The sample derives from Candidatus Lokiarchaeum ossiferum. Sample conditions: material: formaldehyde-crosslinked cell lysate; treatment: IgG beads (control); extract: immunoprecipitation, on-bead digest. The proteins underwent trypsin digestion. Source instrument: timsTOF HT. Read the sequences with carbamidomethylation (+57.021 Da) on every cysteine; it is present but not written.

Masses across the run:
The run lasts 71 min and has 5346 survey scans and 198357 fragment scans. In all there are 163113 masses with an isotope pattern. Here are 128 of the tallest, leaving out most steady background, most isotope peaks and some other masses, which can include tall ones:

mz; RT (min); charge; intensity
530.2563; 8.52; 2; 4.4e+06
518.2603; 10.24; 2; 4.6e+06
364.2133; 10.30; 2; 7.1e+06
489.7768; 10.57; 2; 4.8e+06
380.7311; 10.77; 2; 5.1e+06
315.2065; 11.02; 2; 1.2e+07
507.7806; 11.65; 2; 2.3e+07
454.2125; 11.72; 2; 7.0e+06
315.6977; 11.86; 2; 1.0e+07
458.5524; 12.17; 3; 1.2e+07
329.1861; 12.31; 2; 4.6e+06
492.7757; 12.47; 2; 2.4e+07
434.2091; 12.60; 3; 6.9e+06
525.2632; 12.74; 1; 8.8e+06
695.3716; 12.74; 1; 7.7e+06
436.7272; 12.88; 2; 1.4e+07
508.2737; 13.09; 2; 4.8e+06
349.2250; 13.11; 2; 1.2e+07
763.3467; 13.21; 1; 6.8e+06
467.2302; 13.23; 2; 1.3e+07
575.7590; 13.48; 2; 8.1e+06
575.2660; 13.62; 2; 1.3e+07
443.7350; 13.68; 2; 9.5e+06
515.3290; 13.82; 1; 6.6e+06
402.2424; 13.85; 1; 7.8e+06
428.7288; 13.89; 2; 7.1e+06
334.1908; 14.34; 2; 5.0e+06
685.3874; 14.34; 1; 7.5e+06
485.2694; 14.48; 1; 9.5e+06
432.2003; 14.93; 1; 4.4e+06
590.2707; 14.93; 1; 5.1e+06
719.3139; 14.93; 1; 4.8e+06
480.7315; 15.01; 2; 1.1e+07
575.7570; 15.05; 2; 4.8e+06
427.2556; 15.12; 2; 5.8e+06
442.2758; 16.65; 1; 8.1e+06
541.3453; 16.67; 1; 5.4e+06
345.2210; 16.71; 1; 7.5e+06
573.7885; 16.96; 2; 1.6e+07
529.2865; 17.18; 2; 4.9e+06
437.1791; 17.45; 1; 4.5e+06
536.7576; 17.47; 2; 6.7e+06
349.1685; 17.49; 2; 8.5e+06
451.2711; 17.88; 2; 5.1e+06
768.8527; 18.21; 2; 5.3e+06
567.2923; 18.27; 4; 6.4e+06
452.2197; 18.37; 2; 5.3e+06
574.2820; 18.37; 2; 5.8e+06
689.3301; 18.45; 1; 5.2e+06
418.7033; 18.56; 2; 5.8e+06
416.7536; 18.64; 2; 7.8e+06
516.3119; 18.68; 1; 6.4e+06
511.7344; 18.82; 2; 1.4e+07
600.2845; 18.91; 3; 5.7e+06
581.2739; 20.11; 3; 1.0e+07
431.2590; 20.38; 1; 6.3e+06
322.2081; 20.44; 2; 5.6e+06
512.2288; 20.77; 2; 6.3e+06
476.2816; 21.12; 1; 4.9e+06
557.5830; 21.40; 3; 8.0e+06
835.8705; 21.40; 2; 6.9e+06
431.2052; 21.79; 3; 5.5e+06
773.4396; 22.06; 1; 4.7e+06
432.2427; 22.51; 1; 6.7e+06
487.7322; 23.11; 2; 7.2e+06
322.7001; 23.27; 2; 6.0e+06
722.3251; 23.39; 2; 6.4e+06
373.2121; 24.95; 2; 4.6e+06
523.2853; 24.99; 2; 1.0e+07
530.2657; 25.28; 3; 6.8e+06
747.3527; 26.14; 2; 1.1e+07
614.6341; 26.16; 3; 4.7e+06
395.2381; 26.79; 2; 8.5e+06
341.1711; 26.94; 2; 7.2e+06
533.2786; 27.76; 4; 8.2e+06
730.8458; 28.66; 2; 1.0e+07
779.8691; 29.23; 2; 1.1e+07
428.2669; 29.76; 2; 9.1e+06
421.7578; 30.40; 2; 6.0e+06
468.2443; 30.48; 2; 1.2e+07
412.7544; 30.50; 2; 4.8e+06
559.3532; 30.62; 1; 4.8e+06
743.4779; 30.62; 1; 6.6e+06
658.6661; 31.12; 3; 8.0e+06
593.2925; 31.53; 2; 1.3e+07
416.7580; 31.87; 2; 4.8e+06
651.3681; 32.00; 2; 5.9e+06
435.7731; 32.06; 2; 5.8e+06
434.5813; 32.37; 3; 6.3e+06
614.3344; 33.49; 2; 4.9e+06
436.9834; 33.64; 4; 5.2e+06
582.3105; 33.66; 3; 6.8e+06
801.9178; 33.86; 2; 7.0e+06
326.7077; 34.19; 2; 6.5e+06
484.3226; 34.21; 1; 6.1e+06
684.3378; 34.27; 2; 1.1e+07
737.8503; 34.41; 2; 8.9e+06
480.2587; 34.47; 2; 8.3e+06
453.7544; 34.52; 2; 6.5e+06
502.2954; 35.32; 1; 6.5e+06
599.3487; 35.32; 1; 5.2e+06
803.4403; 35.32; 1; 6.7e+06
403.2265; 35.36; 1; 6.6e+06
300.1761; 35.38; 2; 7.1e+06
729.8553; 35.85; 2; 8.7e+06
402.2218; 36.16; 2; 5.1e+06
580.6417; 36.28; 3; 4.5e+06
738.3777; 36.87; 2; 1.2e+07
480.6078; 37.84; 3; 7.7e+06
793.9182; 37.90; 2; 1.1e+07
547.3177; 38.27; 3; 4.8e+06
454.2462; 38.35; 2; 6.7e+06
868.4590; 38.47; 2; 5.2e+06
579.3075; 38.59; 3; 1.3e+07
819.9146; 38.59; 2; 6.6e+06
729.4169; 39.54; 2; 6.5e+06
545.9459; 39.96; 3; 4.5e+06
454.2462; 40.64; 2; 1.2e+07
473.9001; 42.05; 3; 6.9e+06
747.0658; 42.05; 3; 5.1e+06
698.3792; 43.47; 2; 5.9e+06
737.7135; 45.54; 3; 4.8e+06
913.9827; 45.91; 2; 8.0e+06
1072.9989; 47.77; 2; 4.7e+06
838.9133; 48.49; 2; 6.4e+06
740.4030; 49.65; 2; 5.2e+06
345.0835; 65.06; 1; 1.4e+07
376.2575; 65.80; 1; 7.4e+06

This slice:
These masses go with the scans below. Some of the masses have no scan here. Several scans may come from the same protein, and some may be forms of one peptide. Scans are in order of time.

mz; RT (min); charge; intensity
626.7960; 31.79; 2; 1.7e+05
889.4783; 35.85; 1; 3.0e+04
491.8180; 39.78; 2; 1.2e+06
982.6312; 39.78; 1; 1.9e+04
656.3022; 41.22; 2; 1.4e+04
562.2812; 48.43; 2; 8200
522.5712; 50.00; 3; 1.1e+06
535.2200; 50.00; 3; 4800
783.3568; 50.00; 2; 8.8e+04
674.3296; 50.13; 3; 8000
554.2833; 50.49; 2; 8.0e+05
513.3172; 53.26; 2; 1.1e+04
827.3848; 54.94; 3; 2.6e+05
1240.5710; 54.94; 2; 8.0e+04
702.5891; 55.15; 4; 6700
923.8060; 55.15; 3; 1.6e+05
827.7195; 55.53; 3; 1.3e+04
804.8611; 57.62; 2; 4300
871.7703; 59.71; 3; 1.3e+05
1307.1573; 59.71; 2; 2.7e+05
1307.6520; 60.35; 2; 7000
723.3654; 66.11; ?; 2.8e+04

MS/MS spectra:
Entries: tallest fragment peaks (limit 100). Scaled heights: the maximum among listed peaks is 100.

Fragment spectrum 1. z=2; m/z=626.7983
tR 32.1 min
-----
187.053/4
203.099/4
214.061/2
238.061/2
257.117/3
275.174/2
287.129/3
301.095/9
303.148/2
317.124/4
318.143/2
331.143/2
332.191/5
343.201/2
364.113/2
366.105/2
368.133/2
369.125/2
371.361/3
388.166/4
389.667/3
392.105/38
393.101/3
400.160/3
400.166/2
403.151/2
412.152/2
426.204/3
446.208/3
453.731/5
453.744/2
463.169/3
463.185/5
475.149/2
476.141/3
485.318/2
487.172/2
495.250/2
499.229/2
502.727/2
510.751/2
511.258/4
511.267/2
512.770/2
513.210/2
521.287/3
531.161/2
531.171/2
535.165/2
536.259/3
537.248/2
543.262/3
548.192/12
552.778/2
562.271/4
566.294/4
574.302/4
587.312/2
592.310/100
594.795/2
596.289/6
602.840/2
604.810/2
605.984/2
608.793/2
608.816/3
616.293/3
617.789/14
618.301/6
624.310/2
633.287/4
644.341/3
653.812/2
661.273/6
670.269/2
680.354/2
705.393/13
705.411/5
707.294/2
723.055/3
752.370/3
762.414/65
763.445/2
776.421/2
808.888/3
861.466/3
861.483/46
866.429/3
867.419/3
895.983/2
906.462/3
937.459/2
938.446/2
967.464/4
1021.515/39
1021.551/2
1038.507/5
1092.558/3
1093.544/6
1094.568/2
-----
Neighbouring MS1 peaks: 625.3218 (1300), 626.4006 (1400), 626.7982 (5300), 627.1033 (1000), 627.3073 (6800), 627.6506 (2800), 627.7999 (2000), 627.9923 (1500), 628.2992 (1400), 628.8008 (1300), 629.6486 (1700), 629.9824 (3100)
Candidate: CACVGIPYGGAK
Estimated probability: 0.99
Source protein: Glutamate dehydrogenase (NEF87_004432, A0ABY6HZ48)
Fragment matches: 275.174 -> y3 | 332.191 -> y4 | 495.250 -> y5 | 592.310 -> y6 | 705.393 -> y7 | 762.414 -> y8 | 861.483 -> y9 | 1021.515 -> y10 | 511.258 -> y10++ | 1092.558 -> y11 | 392.105 -> b3 | 548.192 -> b5 | 661.273 -> b6 | 214.061 -> b2-H2O | 364.113 -> a3 | 633.287 -> a6 | 617.789 -> p-H2O++ | 318.143 -> internal PYG | 331.143 -> internal ACV | 388.166 -> internal ACVG

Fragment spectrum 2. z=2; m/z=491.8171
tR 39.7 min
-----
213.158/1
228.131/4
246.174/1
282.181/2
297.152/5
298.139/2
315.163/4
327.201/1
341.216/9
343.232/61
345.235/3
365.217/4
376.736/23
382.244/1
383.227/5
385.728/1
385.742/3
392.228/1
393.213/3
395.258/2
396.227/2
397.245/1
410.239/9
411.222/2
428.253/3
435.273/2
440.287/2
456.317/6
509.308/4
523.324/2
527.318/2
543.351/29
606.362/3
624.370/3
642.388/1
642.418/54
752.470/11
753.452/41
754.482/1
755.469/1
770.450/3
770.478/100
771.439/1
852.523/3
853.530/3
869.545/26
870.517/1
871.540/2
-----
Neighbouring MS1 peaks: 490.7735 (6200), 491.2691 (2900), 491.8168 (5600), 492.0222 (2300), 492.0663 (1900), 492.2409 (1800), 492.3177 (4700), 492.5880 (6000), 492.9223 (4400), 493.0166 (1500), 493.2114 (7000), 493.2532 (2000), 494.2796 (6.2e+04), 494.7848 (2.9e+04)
Candidate: IVQVSIPVK
Estimated probability: 0.99
Source protein: Glutamate dehydrogenase (NEF87_004432, A0ABY6HZ48)
Fragment matches: 343.232 -> y3 | 456.317 -> y4 | 543.351 -> y5 | 642.418 -> y6 | 770.478 -> y7 | 385.742 -> y7++ | 869.545 -> y8 | 435.273 -> y8++ | 213.158 -> b2 | 341.216 -> b3 | 440.287 -> b4 | 527.318 -> b5 | 752.470 -> y7-H2O | 753.452 -> y7-NH3 | 376.736 -> y7-H2O++ | 852.523 -> y8-NH3 | 509.308 -> b5-H2O | 315.163 -> internal QVS | 327.201 -> internal VQV | 397.245 -> internal VSIP | 428.253 -> internal QVSI | 853.530 -> y8-NH3 13C

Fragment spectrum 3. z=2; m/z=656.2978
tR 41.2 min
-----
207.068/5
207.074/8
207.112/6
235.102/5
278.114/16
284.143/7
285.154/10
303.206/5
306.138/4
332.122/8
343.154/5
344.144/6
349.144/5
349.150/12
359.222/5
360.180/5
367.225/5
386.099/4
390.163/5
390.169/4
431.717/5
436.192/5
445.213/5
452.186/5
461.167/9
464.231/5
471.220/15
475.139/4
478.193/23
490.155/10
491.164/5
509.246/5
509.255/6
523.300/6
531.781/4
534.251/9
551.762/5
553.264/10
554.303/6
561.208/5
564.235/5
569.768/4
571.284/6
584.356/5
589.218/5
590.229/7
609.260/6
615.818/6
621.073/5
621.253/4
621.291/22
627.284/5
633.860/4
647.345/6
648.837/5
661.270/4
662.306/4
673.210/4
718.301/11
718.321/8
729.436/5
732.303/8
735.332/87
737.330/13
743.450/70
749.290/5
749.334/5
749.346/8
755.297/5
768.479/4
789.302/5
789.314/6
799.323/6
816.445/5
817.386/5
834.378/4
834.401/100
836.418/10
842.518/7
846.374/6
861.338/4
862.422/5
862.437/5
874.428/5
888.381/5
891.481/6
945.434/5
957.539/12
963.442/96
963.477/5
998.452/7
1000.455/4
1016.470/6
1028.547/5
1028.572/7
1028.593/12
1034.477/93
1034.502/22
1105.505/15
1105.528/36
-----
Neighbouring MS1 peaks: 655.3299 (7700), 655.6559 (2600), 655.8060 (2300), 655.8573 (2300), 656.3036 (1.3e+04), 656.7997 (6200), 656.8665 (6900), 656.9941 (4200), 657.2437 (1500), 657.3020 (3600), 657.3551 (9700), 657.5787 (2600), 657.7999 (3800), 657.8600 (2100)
Candidate: (+43.01)-YAAEVNMDEVK
Estimated probability: 0.85
Source protein: Glutamate dehydrogenase (NEF87_004432, A0ABY6HZ48)
Fragment matches: 621.291 -> y5 | 735.332 -> y6 | 834.401 -> y7 | 963.442 -> y8 | 1034.477 -> y9 | 1105.528 -> y10 | 553.264 -> y10++ | 207.074 -> b1 | 278.114 -> b2 | 349.150 -> b3 | 478.193 -> b4 | 718.301 -> y6-NH3 | 945.434 -> y8-H2O | 1016.470 -> y9-H2O | 344.144 -> internal DEV

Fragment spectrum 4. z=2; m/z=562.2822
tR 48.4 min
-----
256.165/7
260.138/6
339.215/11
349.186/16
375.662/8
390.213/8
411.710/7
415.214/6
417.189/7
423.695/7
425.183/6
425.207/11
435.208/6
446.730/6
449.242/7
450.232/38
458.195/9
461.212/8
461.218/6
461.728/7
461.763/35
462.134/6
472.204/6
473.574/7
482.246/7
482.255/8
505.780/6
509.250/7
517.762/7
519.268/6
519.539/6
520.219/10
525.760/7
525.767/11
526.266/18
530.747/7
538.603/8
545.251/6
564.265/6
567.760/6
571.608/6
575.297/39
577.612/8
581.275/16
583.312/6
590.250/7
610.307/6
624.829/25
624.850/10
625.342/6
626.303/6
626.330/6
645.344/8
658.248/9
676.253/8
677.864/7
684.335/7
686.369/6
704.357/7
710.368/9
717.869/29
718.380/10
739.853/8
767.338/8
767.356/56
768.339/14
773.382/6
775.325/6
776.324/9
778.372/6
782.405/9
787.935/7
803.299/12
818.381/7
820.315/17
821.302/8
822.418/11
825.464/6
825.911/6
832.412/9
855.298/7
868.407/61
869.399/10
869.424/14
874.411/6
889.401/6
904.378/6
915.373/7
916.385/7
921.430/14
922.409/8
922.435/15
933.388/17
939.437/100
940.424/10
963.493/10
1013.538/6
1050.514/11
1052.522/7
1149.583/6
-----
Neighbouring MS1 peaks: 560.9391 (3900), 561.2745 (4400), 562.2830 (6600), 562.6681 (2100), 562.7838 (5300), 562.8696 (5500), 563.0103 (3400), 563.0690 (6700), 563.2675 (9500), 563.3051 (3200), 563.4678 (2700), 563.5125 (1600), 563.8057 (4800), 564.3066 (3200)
Candidate: ALATWMTW(+15.99)K
Estimated probability: 0.75
Source protein: Glutamate dehydrogenase (NEF87_004432, A0ABY6HZ48), if the peptide is right
Fragment matches: 349.186 -> y2 | 450.232 -> y3 | 581.275 -> y4 | 767.356 -> y5 | 868.407 -> y6 | 939.437 -> y7 | 1052.522 -> y8 | 256.165 -> b3 | 921.430 -> y7-H2O | 922.409 -> y7-NH3 | 461.218 -> y7-H2O++ | 517.762 -> y8-H2O++ | 520.219 -> internal TWMT | 922.435 -> y7-H2O 13C

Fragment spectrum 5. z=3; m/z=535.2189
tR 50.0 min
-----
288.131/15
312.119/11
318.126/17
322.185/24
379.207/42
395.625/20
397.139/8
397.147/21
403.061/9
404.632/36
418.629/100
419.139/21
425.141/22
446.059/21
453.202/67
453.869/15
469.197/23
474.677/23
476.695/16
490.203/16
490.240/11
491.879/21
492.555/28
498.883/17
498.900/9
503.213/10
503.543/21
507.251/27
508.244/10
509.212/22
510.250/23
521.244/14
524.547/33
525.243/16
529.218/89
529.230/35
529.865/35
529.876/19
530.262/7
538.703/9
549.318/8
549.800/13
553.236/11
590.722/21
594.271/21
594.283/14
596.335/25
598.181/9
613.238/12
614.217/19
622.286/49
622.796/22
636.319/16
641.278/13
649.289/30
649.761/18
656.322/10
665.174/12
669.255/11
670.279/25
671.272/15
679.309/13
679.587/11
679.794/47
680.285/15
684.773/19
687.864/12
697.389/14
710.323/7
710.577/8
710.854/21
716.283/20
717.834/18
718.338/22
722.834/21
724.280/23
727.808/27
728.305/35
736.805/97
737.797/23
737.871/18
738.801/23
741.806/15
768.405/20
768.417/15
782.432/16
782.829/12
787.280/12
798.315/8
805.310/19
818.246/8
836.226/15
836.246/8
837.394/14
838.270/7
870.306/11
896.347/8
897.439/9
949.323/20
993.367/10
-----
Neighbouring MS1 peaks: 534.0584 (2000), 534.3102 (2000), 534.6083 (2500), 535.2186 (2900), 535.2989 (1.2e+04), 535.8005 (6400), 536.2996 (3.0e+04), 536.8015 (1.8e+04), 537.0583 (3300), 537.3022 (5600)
Candidate: MDDGHLEIFEGFR with a calcium ion in place of two protons (+37.947 Da) (unlocalised)
Estimated probability: 0.90
Source protein: Glutamate dehydrogenase (NEF87_004432, A0ABY6HZ48)
Fragment matches: 322.185 -> y2 | 379.207 -> y3 | 508.244 -> y4 | 768.405 -> y6 | 897.439 -> y7 | 679.309 -> y11++ | 736.805 -> y12++ | 836.246 -> b7 | 418.629 -> b7++ | 949.323 -> b8 | 613.238 -> b10++ | 490.240 -> y4-H2O | 594.283 -> y10-NH3++ | 670.279 -> y11-H2O++ | 727.808 -> y12-H2O++ | 728.305 -> y12-NH3++ | 818.246 -> b7-H2O | 529.218 -> p-H2O+++

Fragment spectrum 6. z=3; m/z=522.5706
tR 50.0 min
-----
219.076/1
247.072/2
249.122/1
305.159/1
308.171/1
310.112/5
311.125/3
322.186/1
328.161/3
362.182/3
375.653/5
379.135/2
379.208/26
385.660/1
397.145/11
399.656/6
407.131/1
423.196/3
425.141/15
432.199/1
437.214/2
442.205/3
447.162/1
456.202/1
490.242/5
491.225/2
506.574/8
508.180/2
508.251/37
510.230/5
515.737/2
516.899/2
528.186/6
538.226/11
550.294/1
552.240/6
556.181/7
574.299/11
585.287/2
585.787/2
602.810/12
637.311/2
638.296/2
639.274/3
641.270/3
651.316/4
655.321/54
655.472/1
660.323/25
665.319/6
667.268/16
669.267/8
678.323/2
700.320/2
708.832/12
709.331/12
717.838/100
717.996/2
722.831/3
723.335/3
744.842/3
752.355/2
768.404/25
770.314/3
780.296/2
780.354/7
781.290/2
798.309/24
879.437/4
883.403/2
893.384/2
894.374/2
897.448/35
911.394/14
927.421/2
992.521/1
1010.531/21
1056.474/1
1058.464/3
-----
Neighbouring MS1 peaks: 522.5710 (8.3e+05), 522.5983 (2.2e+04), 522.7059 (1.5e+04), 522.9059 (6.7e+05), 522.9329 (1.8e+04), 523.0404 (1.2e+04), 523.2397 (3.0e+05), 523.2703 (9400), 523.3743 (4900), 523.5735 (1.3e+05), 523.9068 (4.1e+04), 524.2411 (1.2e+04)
Relative to scan 5, this peptide measures about 37.94 Da lighter. Shared peaks include that scan's y2, y3, y4, y6 and y7. Moved by the same mass, divided by the ion's charge: scan 5's b7 to 798.309, b7++ to 399.656, b8 to 911.394, y11++ to 660.323, y12++ to 717.838.
Candidate: MDDGHLEIFEGFR
Estimated probability: 0.99
Source protein: Glutamate dehydrogenase (NEF87_004432, A0ABY6HZ48)
Fragment matches: 322.186 -> y2 | 379.208 -> y3 | 508.251 -> y4 | 655.321 -> y5 | 328.161 -> y5++ | 768.404 -> y6 | 897.448 -> y7 | 1010.531 -> y8 | 574.299 -> y9++ | 602.810 -> y10++ | 660.323 -> y11++ | 717.838 -> y12++ | 247.072 -> b2 | 556.181 -> b5 | 669.267 -> b6 | 798.309 -> b7 | 399.656 -> b7++ | 911.394 -> b8 | 456.202 -> b8++ | 1058.464 -> b9 | 305.159 -> y2-NH3 | 362.182 -> y3-NH3 | 490.242 -> y4-H2O | 491.225 -> y4-NH3 | 637.311 -> y5-H2O | 638.296 -> y5-NH3 | 879.437 -> y7-H2O | 992.521 -> y8-H2O | 651.316 -> y11-H2O++ | 708.832 -> y12-H2O++ | 780.296 -> b7-H2O | 893.384 -> b8-H2O | 528.186 -> a5 | 641.270 -> a6 | 770.314 -> a7 | 883.403 -> a8 | 516.899 -> p-NH3+++ | 308.171 -> internal GHL | 423.196 -> internal DGHL | 425.141 -> internal DDGH | 437.214 -> internal GHLE | 709.331 -> y12-H2O++ 13C

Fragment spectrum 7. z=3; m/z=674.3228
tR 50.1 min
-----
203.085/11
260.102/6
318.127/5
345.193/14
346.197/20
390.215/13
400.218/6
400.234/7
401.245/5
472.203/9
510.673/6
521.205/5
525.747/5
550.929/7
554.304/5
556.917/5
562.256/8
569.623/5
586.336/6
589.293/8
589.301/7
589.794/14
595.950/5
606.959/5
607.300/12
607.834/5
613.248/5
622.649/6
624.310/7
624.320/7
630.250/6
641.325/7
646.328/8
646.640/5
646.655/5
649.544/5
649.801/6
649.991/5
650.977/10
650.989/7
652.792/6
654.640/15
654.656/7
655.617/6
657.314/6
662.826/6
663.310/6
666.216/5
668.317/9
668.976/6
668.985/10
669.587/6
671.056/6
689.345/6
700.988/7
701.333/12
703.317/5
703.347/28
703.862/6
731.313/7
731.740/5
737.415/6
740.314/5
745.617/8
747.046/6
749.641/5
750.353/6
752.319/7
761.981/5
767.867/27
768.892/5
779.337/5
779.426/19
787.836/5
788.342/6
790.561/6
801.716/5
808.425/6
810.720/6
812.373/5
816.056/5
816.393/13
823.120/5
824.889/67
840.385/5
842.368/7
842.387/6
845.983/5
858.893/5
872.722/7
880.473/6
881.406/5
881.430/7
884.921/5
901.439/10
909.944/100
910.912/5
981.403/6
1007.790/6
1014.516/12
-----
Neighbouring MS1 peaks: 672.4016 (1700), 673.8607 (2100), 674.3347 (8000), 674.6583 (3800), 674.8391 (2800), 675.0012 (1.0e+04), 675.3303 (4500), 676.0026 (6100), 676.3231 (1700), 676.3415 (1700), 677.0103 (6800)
Candidate: AMGINEDIYNYLSHPQR
Estimated probability: 0.99
Source protein: Glutamate dehydrogenase (NEF87_004432, A0ABY6HZ48)
Fragment matches: 400.234 -> y3 | 624.320 -> y5 | 737.415 -> y6 | 1014.516 -> y8 | 589.293 -> y9++ | 703.347 -> y11++ | 767.867 -> y12++ | 824.889 -> y13++ | 881.430 -> y14++ | 909.944 -> y15++ | 606.959 -> y15+++ | 203.085 -> b2 | 260.102 -> b3 | 731.313 -> b7 | 607.300 -> y5-NH3 | 901.439 -> y15-NH3++ | 668.317 -> p-H2O+++ | 472.203 -> internal INED

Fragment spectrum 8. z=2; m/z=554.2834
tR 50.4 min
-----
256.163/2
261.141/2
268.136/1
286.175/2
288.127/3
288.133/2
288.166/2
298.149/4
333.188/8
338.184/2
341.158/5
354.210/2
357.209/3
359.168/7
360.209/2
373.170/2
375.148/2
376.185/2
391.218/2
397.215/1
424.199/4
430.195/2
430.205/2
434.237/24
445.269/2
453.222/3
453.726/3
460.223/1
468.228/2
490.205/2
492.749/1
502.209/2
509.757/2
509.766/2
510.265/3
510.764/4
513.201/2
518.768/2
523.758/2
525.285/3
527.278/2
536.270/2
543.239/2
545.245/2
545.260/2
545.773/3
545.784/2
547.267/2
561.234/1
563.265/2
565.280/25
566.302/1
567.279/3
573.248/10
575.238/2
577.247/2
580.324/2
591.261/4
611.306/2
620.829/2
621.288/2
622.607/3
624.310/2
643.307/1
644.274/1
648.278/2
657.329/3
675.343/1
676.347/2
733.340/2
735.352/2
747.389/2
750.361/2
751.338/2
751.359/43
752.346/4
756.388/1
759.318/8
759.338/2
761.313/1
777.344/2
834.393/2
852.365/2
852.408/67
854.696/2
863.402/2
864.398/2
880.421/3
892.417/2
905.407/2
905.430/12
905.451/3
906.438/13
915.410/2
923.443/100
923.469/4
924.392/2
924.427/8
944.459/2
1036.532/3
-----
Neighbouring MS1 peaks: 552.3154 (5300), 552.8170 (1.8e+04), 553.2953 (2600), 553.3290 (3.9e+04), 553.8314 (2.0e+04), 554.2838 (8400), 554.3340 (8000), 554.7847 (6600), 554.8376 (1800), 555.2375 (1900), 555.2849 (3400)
Candidate: ALATWMTWK
Estimated probability: 0.99
Source protein: Glutamate dehydrogenase (NEF87_004432, A0ABY6HZ48)
Fragment matches: 333.188 -> y2 | 434.237 -> y3 | 565.280 -> y4 | 751.359 -> y5 | 376.185 -> y5++ | 852.408 -> y6 | 923.443 -> y7 | 1036.532 -> y8 | 518.768 -> y8++ | 256.163 -> b3 | 357.209 -> b4 | 547.267 -> y4-H2O | 733.340 -> y5-H2O | 834.393 -> y6-H2O | 905.430 -> y7-H2O | 453.222 -> y7-H2O++ | 509.766 -> y8-H2O++ | 510.265 -> y8-NH3++ | 525.285 -> b5-H2O | 545.773 -> p-NH3++ | 286.175 -> internal LAT | 288.133 -> internal TW | 453.726 -> y7-H2O++ 13C | 510.764 -> y8-NH3++ 13C | 906.438 -> y7-H2O 13C

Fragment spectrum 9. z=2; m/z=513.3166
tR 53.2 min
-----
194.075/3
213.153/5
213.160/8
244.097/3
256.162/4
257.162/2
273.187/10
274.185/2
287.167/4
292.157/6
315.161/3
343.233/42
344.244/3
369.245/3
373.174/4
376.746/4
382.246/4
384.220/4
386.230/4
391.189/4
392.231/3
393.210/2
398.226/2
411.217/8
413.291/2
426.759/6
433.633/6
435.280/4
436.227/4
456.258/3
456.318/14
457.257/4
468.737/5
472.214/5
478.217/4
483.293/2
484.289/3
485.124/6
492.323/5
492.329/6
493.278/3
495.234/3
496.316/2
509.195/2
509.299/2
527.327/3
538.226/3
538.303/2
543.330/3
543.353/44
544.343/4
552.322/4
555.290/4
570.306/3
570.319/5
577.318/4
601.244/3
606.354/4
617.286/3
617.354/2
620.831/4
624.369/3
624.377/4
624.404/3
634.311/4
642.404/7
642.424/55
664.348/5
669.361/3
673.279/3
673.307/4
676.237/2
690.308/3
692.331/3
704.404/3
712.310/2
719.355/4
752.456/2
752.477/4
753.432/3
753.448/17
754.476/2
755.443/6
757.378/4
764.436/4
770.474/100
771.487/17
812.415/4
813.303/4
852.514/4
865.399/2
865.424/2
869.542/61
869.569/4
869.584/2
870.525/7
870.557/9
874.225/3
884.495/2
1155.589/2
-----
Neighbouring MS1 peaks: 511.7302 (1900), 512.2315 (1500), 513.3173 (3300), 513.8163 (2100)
Compared with scan 2, this peptide measures about 43.00 Da heavier. Shared peaks include scan 2's y3, y4, y5, y6, y7, y8 and y8++. Moved by the same mass: that scan's b2 to 256.162, b3 to 384.220, b4 to 483.293, b5 to 570.319.
Candidate: (+43.01)-IVQVSIPVK
Estimated probability: 0.85
Source protein: Glutamate dehydrogenase (NEF87_004432, A0ABY6HZ48)
Fragment matches: 343.233 -> y3 | 456.318 -> y4 | 543.353 -> y5 | 642.424 -> y6 | 770.474 -> y7 | 869.542 -> y8 | 435.280 -> y8++ | 256.162 -> b2 | 384.220 -> b3 | 483.293 -> b4 | 570.319 -> b5 | 624.404 -> y6-H2O | 752.456 -> y7-H2O | 753.448 -> y7-NH3 | 852.514 -> y8-NH3 | 426.759 -> y8-NH3++ | 552.322 -> b5-H2O

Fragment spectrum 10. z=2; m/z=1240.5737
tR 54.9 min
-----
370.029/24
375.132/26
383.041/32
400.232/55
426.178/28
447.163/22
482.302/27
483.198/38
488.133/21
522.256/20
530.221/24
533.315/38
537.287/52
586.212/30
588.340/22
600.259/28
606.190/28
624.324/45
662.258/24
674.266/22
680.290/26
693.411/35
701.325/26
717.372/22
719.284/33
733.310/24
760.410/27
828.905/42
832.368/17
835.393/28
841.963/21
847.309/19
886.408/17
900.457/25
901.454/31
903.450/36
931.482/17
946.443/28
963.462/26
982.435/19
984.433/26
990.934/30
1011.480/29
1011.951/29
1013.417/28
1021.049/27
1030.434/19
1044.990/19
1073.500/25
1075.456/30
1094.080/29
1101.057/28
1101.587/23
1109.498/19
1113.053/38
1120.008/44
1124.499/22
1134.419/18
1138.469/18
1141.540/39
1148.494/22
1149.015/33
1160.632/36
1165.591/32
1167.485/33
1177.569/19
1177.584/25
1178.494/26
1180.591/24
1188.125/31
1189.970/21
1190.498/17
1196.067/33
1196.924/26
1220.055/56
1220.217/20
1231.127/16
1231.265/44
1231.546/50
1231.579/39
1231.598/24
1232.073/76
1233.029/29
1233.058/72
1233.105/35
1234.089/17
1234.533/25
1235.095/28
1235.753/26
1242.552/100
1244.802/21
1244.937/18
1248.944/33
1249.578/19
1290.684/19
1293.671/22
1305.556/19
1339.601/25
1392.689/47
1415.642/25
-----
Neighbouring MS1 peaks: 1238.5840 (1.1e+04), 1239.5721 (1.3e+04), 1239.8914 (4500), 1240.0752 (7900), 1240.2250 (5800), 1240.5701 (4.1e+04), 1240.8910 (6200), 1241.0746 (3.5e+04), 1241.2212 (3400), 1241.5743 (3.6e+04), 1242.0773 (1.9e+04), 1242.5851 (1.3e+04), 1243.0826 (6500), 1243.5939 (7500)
Relative to scan 7, the neutral mass is about 459.19 Da heavier. Shared peaks include scan 7's y3 and y5. Shifted by that mass: that scan's b2 to 662.258 (b6 here), b3 to 719.284 (b7 here), b7 to 1190.498 (b11 here).
Candidate: IACDAMGINEDIYNYLSHPQR
Estimated probability: 0.99
Source protein: Glutamate dehydrogenase (NEF87_004432, A0ABY6HZ48)
Fragment matches: 400.232 -> y3 | 537.287 -> y4 | 624.324 -> y5 | 900.457 -> y7 | 1177.569 -> y9 | 1290.684 -> y10 | 1148.494 -> y19++ | 662.258 -> b6 | 719.284 -> b7 | 832.368 -> b8 | 1075.456 -> b10 | 1190.498 -> b11 | 1231.579 -> p-H2O++ | 1232.073 -> p-NH3++

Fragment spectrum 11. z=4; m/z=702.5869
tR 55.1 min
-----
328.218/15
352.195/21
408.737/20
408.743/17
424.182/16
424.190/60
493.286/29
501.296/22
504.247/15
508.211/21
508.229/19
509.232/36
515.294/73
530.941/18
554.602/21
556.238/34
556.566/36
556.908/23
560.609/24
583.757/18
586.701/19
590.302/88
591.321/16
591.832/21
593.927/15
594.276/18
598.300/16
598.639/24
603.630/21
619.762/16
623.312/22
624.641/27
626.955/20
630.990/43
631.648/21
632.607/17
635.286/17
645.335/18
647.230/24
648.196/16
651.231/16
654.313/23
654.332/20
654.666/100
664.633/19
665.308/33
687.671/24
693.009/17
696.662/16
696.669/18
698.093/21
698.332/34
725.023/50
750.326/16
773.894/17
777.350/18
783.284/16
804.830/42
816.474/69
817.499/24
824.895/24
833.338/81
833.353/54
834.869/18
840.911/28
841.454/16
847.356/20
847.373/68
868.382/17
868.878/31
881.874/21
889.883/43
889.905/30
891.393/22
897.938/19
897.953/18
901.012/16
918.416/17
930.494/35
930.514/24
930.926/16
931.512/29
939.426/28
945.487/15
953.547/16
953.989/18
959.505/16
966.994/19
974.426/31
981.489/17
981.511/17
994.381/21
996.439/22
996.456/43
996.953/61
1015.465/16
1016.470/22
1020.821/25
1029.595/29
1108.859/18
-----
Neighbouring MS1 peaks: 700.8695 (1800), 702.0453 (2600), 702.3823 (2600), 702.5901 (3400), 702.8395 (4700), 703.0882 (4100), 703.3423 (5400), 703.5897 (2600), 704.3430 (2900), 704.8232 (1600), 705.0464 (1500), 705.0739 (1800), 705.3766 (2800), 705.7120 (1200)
Candidate: RFTANIINVIGPETDIPAPDMNTGGR and a calcium ion in place of two protons (+37.947 Da), position not fixed by the fragments
Estimated probability: 0.90
Source protein: Glutamate dehydrogenase (NEF87_004432, A0ABY6HZ48)
Fragment matches: 504.247 -> y5 | 635.286 -> y6 | 750.326 -> y7 | 847.373 -> y8 | 424.190 -> y8++ | 918.416 -> y9 | 1015.465 -> y10 | 508.229 -> y10++ | 804.830 -> y15++ | 833.353 -> y16++ | 889.883 -> y17++ | 939.426 -> y18++ | 996.439 -> y19++ | 590.302 -> b5 | 352.195 -> b6++ | 816.474 -> b7 | 408.737 -> b7++ | 930.514 -> b8 | 1029.595 -> b9 | 515.294 -> b9++ | 945.487 -> b17++ | 930.926 -> y18-NH3++ | 591.832 -> b11-NH3++ | 773.894 -> b14-H2O++ | 698.093 -> p-H2O++++ | 698.332 -> p-NH3++++

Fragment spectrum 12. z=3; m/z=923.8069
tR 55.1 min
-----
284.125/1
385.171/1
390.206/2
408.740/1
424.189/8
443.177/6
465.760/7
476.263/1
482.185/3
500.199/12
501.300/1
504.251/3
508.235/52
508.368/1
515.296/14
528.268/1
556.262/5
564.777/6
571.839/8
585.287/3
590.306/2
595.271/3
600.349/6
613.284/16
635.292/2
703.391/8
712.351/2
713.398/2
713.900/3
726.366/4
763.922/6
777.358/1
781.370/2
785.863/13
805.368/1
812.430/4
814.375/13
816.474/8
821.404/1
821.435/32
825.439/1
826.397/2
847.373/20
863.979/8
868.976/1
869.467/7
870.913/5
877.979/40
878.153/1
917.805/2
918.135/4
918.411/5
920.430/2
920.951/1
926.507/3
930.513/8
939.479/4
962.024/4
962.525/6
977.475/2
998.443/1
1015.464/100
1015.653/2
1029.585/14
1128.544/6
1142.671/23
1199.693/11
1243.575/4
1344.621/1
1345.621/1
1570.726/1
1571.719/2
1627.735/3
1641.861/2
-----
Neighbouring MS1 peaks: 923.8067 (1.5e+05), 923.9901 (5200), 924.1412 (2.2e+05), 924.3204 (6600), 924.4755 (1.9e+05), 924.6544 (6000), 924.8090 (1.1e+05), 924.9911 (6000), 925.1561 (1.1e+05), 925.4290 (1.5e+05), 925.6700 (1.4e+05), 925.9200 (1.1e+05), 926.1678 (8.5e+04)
Relative to scan 11, this peptide measures about 37.92 Da lighter. The peaks in common include that scan's b9++, y5, y6, y8, y8++, y9, y10 and y10++. Moved by the same mass, divided by the ion's charge: scan 11's b17++ to 926.507, y15++ to 785.863, y16++ to 814.375, y17++ to 870.913, y19++ to 977.475.
Candidate: RFTANIINVIGPETDIPAPDMNTGGR
Estimated probability: 0.99
Source protein: Glutamate dehydrogenase (NEF87_004432, A0ABY6HZ48)
Fragment matches: 390.206 -> y4 | 504.251 -> y5 | 635.292 -> y6 | 847.373 -> y8 | 424.189 -> y8++ | 918.411 -> y9 | 1015.464 -> y10 | 508.235 -> y10++ | 1128.544 -> y11 | 564.777 -> y11++ | 1243.575 -> y12 | 1344.621 -> y13 | 1570.726 -> y15 | 785.863 -> y15++ | 1627.735 -> y16 | 814.375 -> y16++ | 870.913 -> y17++ | 977.475 -> y19++ | 476.263 -> b4 | 590.306 -> b5 | 703.391 -> b6 | 816.474 -> b7 | 408.740 -> b7++ | 930.513 -> b8 | 465.760 -> b8++ | 1029.585 -> b9 | 515.296 -> b9++ | 1142.671 -> b10 | 571.839 -> b10++ | 1199.693 -> b11 | 600.349 -> b11++ | 713.398 -> b13++ | 763.922 -> b14++ | 1641.861 -> b15 | 821.435 -> b15++ | 877.979 -> b16++ | 926.507 -> b17++ | 962.024 -> b18++ | 998.443 -> y10-NH3 | 556.262 -> y11-NH3++ | 613.284 -> y12-H2O++ | 805.368 -> y16-H2O++ | 812.430 -> b15-H2O++ | 868.976 -> b16-H2O++ | 869.467 -> b16-NH3++ | 917.805 -> p-H2O+++ | 918.135 -> p-NH3+++ | 284.125 -> internal GPE | 385.171 -> internal GPET | 443.177 -> internal PETD | 713.900 -> b13++ 13C | 962.525 -> b18++ 13C | 1345.621 -> y13 13C | 1571.719 -> y15 13C

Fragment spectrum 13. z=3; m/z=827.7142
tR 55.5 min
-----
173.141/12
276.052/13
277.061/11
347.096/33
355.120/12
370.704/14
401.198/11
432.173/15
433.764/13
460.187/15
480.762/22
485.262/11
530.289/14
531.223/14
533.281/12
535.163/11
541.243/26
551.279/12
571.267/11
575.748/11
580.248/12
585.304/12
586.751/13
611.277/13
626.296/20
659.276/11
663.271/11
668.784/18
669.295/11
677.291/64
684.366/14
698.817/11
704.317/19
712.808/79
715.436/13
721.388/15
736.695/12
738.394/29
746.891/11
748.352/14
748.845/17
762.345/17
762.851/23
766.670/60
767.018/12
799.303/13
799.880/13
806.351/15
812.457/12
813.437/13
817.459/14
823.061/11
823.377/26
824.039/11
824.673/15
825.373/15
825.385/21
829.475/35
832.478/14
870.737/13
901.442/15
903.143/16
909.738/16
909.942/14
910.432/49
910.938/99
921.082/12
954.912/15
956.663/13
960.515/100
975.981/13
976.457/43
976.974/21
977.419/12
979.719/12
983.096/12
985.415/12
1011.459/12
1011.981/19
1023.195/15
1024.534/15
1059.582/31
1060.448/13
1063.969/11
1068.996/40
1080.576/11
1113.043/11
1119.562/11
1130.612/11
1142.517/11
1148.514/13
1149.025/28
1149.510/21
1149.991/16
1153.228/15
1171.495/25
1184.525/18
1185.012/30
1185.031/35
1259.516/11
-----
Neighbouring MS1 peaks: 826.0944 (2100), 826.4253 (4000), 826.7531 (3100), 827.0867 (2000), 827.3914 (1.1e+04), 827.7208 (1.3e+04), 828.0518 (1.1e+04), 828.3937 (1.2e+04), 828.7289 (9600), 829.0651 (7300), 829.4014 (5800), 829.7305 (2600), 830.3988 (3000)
Candidate: IACDAMGINEDIYNYLSHPQ(+0.98)R
Estimated probability: 0.40
Source protein: Glutamate dehydrogenase (NEF87_004432, A0ABY6HZ48), if the peptide is right
Fragment matches: 738.394 -> y6 | 901.442 -> y7 | 825.385 -> y13++ | 910.432 -> y15++ | 1011.459 -> y17++ | 1068.996 -> y18++ | 1184.525 -> y20++ | 460.187 -> b4 | 531.223 -> b5 | 910.938 -> y15++ 13C | 1185.031 -> y20++ 13C

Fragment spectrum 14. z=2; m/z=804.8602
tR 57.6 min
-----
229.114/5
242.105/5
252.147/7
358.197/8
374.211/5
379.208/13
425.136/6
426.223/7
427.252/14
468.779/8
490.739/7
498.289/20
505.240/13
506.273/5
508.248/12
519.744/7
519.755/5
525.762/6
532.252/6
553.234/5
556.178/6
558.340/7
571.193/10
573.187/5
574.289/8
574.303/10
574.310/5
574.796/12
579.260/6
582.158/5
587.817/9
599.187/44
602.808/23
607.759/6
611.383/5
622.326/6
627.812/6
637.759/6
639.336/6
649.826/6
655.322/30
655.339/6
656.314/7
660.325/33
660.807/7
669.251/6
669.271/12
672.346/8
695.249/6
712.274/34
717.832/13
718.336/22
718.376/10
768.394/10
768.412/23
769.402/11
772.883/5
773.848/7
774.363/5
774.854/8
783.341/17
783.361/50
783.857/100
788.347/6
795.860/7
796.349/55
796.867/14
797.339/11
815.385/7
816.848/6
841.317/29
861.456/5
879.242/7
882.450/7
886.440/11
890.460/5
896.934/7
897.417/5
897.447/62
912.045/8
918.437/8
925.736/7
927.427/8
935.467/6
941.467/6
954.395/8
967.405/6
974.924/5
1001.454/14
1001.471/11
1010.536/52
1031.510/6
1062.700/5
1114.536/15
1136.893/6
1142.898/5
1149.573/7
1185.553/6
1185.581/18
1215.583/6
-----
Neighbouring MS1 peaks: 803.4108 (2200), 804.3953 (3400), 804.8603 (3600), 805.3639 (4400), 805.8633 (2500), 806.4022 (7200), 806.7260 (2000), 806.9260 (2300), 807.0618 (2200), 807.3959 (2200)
Compared with scan 6, this peptide measures about 43.02 Da heavier. Shared peaks include scan 6's y5, y6, y7, y8, y9++, y10++, y11++ and y12++. Moved by the same mass: scan 6's b5 to 599.187, b6 to 712.274, b7 to 841.317, b8 to 954.395.
Candidate: (+43.01)-MDDGHLEIFEGFR
Estimated probability: 0.90
Source protein: Glutamate dehydrogenase (NEF87_004432, A0ABY6HZ48)
Fragment matches: 379.208 -> y3 | 508.248 -> y4 | 655.322 -> y5 | 768.412 -> y6 | 897.447 -> y7 | 1010.536 -> y8 | 574.303 -> y9++ | 602.808 -> y10++ | 660.325 -> y11++ | 717.832 -> y12++ | 599.187 -> b5 | 712.274 -> b6 | 841.317 -> b7 | 954.395 -> b8 | 571.193 -> a5 | 795.860 -> p-H2O++ | 796.349 -> p-NH3++ | 718.336 -> y12++ 13C

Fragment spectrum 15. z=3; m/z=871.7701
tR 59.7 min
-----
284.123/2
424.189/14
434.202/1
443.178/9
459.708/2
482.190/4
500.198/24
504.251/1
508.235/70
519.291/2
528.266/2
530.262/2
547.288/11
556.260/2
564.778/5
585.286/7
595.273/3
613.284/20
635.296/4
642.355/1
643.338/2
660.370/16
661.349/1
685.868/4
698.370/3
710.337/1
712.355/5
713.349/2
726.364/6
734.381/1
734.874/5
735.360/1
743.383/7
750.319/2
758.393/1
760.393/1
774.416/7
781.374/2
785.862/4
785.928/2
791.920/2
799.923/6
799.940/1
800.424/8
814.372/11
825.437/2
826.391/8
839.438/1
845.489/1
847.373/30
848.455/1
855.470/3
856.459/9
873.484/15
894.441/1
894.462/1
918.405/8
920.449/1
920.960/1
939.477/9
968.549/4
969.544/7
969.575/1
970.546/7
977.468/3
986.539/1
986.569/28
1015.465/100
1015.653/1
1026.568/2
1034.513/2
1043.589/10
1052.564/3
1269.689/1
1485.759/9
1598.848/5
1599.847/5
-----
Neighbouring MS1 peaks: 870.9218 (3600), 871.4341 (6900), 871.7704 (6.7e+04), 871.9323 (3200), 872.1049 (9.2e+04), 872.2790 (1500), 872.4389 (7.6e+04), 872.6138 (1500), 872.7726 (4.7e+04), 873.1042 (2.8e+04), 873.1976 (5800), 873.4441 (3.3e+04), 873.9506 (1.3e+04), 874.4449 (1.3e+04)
Against scan 12, this peptide measures about 156.11 Da lighter. The peaks in common include that scan's y8++, y9, y10, y10++, y11++, y15++, y16++ and y19++. Moved by the same mass: that scan's b5 to 434.202 (b4 here), b6 to 547.288 (b5 here), b7 to 660.370 (b6 here), b8 to 774.416 (b7 here), b9 to 873.484 (b8 here).
Candidate: FTANIINVIGPETDIPAPDMNTGGR
Estimated probability: 0.99
Source protein: Glutamate dehydrogenase (NEF87_004432, A0ABY6HZ48)
Fragment matches: 504.251 -> y5 | 635.296 -> y6 | 750.319 -> y7 | 847.373 -> y8 | 424.189 -> y8++ | 918.405 -> y9 | 459.708 -> y9++ | 1015.465 -> y10 | 508.235 -> y10++ | 564.778 -> y11++ | 785.862 -> y15++ | 814.372 -> y16++ | 920.449 -> y18++ | 977.468 -> y19++ | 434.202 -> b4 | 547.288 -> b5 | 660.370 -> b6 | 774.416 -> b7 | 873.484 -> b8 | 986.569 -> b9 | 1043.589 -> b10 | 1269.689 -> b12 | 1485.759 -> b14 | 1598.848 -> b15 | 556.260 -> y11-NH3++ | 613.284 -> y12-H2O++ | 530.262 -> b5-NH3 | 642.355 -> b6-H2O | 643.338 -> b6-NH3 | 855.470 -> b8-H2O | 856.459 -> b8-NH3 | 968.549 -> b9-H2O | 969.544 -> b9-NH3 | 1026.568 -> b10-NH3 | 519.291 -> a5 | 845.489 -> a8 | 284.123 -> internal GPE | 443.178 -> internal PETD | 970.546 -> b9-NH3 13C | 1599.847 -> b15 13C

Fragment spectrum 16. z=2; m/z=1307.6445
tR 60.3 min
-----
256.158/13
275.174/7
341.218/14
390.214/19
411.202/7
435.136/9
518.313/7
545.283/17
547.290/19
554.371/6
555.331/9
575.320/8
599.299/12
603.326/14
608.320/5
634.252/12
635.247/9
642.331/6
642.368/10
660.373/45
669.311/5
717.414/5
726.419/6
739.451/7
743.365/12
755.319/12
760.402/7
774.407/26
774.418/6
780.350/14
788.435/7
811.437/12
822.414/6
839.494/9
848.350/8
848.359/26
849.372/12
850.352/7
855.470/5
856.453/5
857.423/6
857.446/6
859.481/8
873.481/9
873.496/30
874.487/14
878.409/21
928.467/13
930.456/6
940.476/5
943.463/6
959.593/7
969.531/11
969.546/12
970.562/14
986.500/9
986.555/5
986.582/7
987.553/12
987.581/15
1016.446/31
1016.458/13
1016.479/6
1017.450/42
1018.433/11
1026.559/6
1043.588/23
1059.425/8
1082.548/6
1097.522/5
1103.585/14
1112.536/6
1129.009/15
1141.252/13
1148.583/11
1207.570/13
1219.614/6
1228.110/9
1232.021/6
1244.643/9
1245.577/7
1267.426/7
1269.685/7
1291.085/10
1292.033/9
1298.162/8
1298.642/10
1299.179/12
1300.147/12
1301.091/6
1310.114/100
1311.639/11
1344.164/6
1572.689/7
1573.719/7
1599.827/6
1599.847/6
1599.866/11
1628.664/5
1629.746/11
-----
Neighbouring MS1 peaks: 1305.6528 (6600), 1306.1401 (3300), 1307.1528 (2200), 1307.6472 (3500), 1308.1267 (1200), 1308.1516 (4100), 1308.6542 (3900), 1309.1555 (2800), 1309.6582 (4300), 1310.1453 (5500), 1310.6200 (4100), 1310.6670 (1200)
Compared with scan 15, this peptide measures about 0.99 Da heavier. Recurring here: that scan's b5, b6, b7, b8, b9, b10 and b12. Moved by the same mass: that scan's y8 to 848.359, y10 to 1016.446.
Candidate: FTANIINVIGPETDIPAPDMN(+0.98)TGGR
Estimated probability: 0.80
Close rivals: FTANIINVIGPETDIPAPDMNTGGR(+0.98) (confidence 0.05)
Same sequence; the site is what is uncertain.
Source protein: Glutamate dehydrogenase (NEF87_004432, A0ABY6HZ48)
Fragment matches (best match): 390.214 -> y4 | 848.359 -> y8 | 1016.446 -> y10 | 547.290 -> b5 | 660.373 -> b6 | 774.418 -> b7 | 873.481 -> b8 | 986.555 -> b9 | 1043.588 -> b10 | 1269.685 -> b12 | 1082.548 -> y21-NH3++ | 642.368 -> b6-H2O | 855.470 -> b8-H2O | 856.453 -> b8-NH3 | 969.546 -> b9-NH3 | 1026.559 -> b10-NH3 | 1298.642 -> p-H2O++ | 341.218 -> internal NII

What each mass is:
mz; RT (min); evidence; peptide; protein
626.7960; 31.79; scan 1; CACVGIPYGGAK; Glutamate dehydrogenase (A0ABY6HZ48)
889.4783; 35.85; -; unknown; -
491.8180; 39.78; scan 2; IVQVSIPVK; Glutamate dehydrogenase (A0ABY6HZ48)
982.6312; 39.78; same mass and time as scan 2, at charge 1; IVQVSIPVK; Glutamate dehydrogenase (A0ABY6HZ48)
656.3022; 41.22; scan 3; (+43.01)-YAAEVNMDEVK; Glutamate dehydrogenase (A0ABY6HZ48)
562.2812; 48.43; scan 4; ALATWMTW(+15.99)K (uncertain); Glutamate dehydrogenase (A0ABY6HZ48), if the peptide is right
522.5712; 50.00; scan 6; MDDGHLEIFEGFR; Glutamate dehydrogenase (A0ABY6HZ48)
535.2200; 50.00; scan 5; MDDGHLEIFEGFR, carrying a calcium ion in place of two protons (+37.947 Da) at an undetermined site; Glutamate dehydrogenase (A0ABY6HZ48)
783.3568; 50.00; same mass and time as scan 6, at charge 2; MDDGHLEIFEGFR; Glutamate dehydrogenase (A0ABY6HZ48)
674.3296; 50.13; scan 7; AMGINEDIYNYLSHPQR; Glutamate dehydrogenase (A0ABY6HZ48)
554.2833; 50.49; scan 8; ALATWMTWK; Glutamate dehydrogenase (A0ABY6HZ48)
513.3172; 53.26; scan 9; (+43.01)-IVQVSIPVK; Glutamate dehydrogenase (A0ABY6HZ48)
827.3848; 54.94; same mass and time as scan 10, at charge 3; IACDAMGINEDIYNYLSHPQR; Glutamate dehydrogenase (A0ABY6HZ48)
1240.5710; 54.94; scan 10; IACDAMGINEDIYNYLSHPQR; Glutamate dehydrogenase (A0ABY6HZ48)
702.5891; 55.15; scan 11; RFTANIINVIGPETDIPAPDMNTGGR, carrying a calcium ion in place of two protons (+37.947 Da) at an undetermined site; Glutamate dehydrogenase (A0ABY6HZ48)
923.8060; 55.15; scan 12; RFTANIINVIGPETDIPAPDMNTGGR; Glutamate dehydrogenase (A0ABY6HZ48)
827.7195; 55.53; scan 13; IACDAMGINEDIYNYLSHPQ(+0.98)R (only a guess); Glutamate dehydrogenase (A0ABY6HZ48), if the peptide is right
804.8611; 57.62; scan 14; (+43.01)-MDDGHLEIFEGFR; Glutamate dehydrogenase (A0ABY6HZ48)
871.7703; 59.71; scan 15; FTANIINVIGPETDIPAPDMNTGGR; Glutamate dehydrogenase (A0ABY6HZ48)
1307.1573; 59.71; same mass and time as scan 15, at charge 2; FTANIINVIGPETDIPAPDMNTGGR; Glutamate dehydrogenase (A0ABY6HZ48)
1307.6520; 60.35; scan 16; FTANIINVIGPETDIPAPDMN(+0.98)TGGR (site uncertain); Glutamate dehydrogenase (A0ABY6HZ48)
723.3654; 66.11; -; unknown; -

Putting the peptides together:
- Scans 1, 2, 3, 5, 6, 7, 8, 9, 10, 11, 12, 14, 15 and 16: 9 peptides of Glutamate dehydrogenase (NEF87_004432, A0ABY6HZ48). These scans cover residues 17-59, 75-106 and 127-152 of its 418 residues. Scans 4 and 13 may belong here too.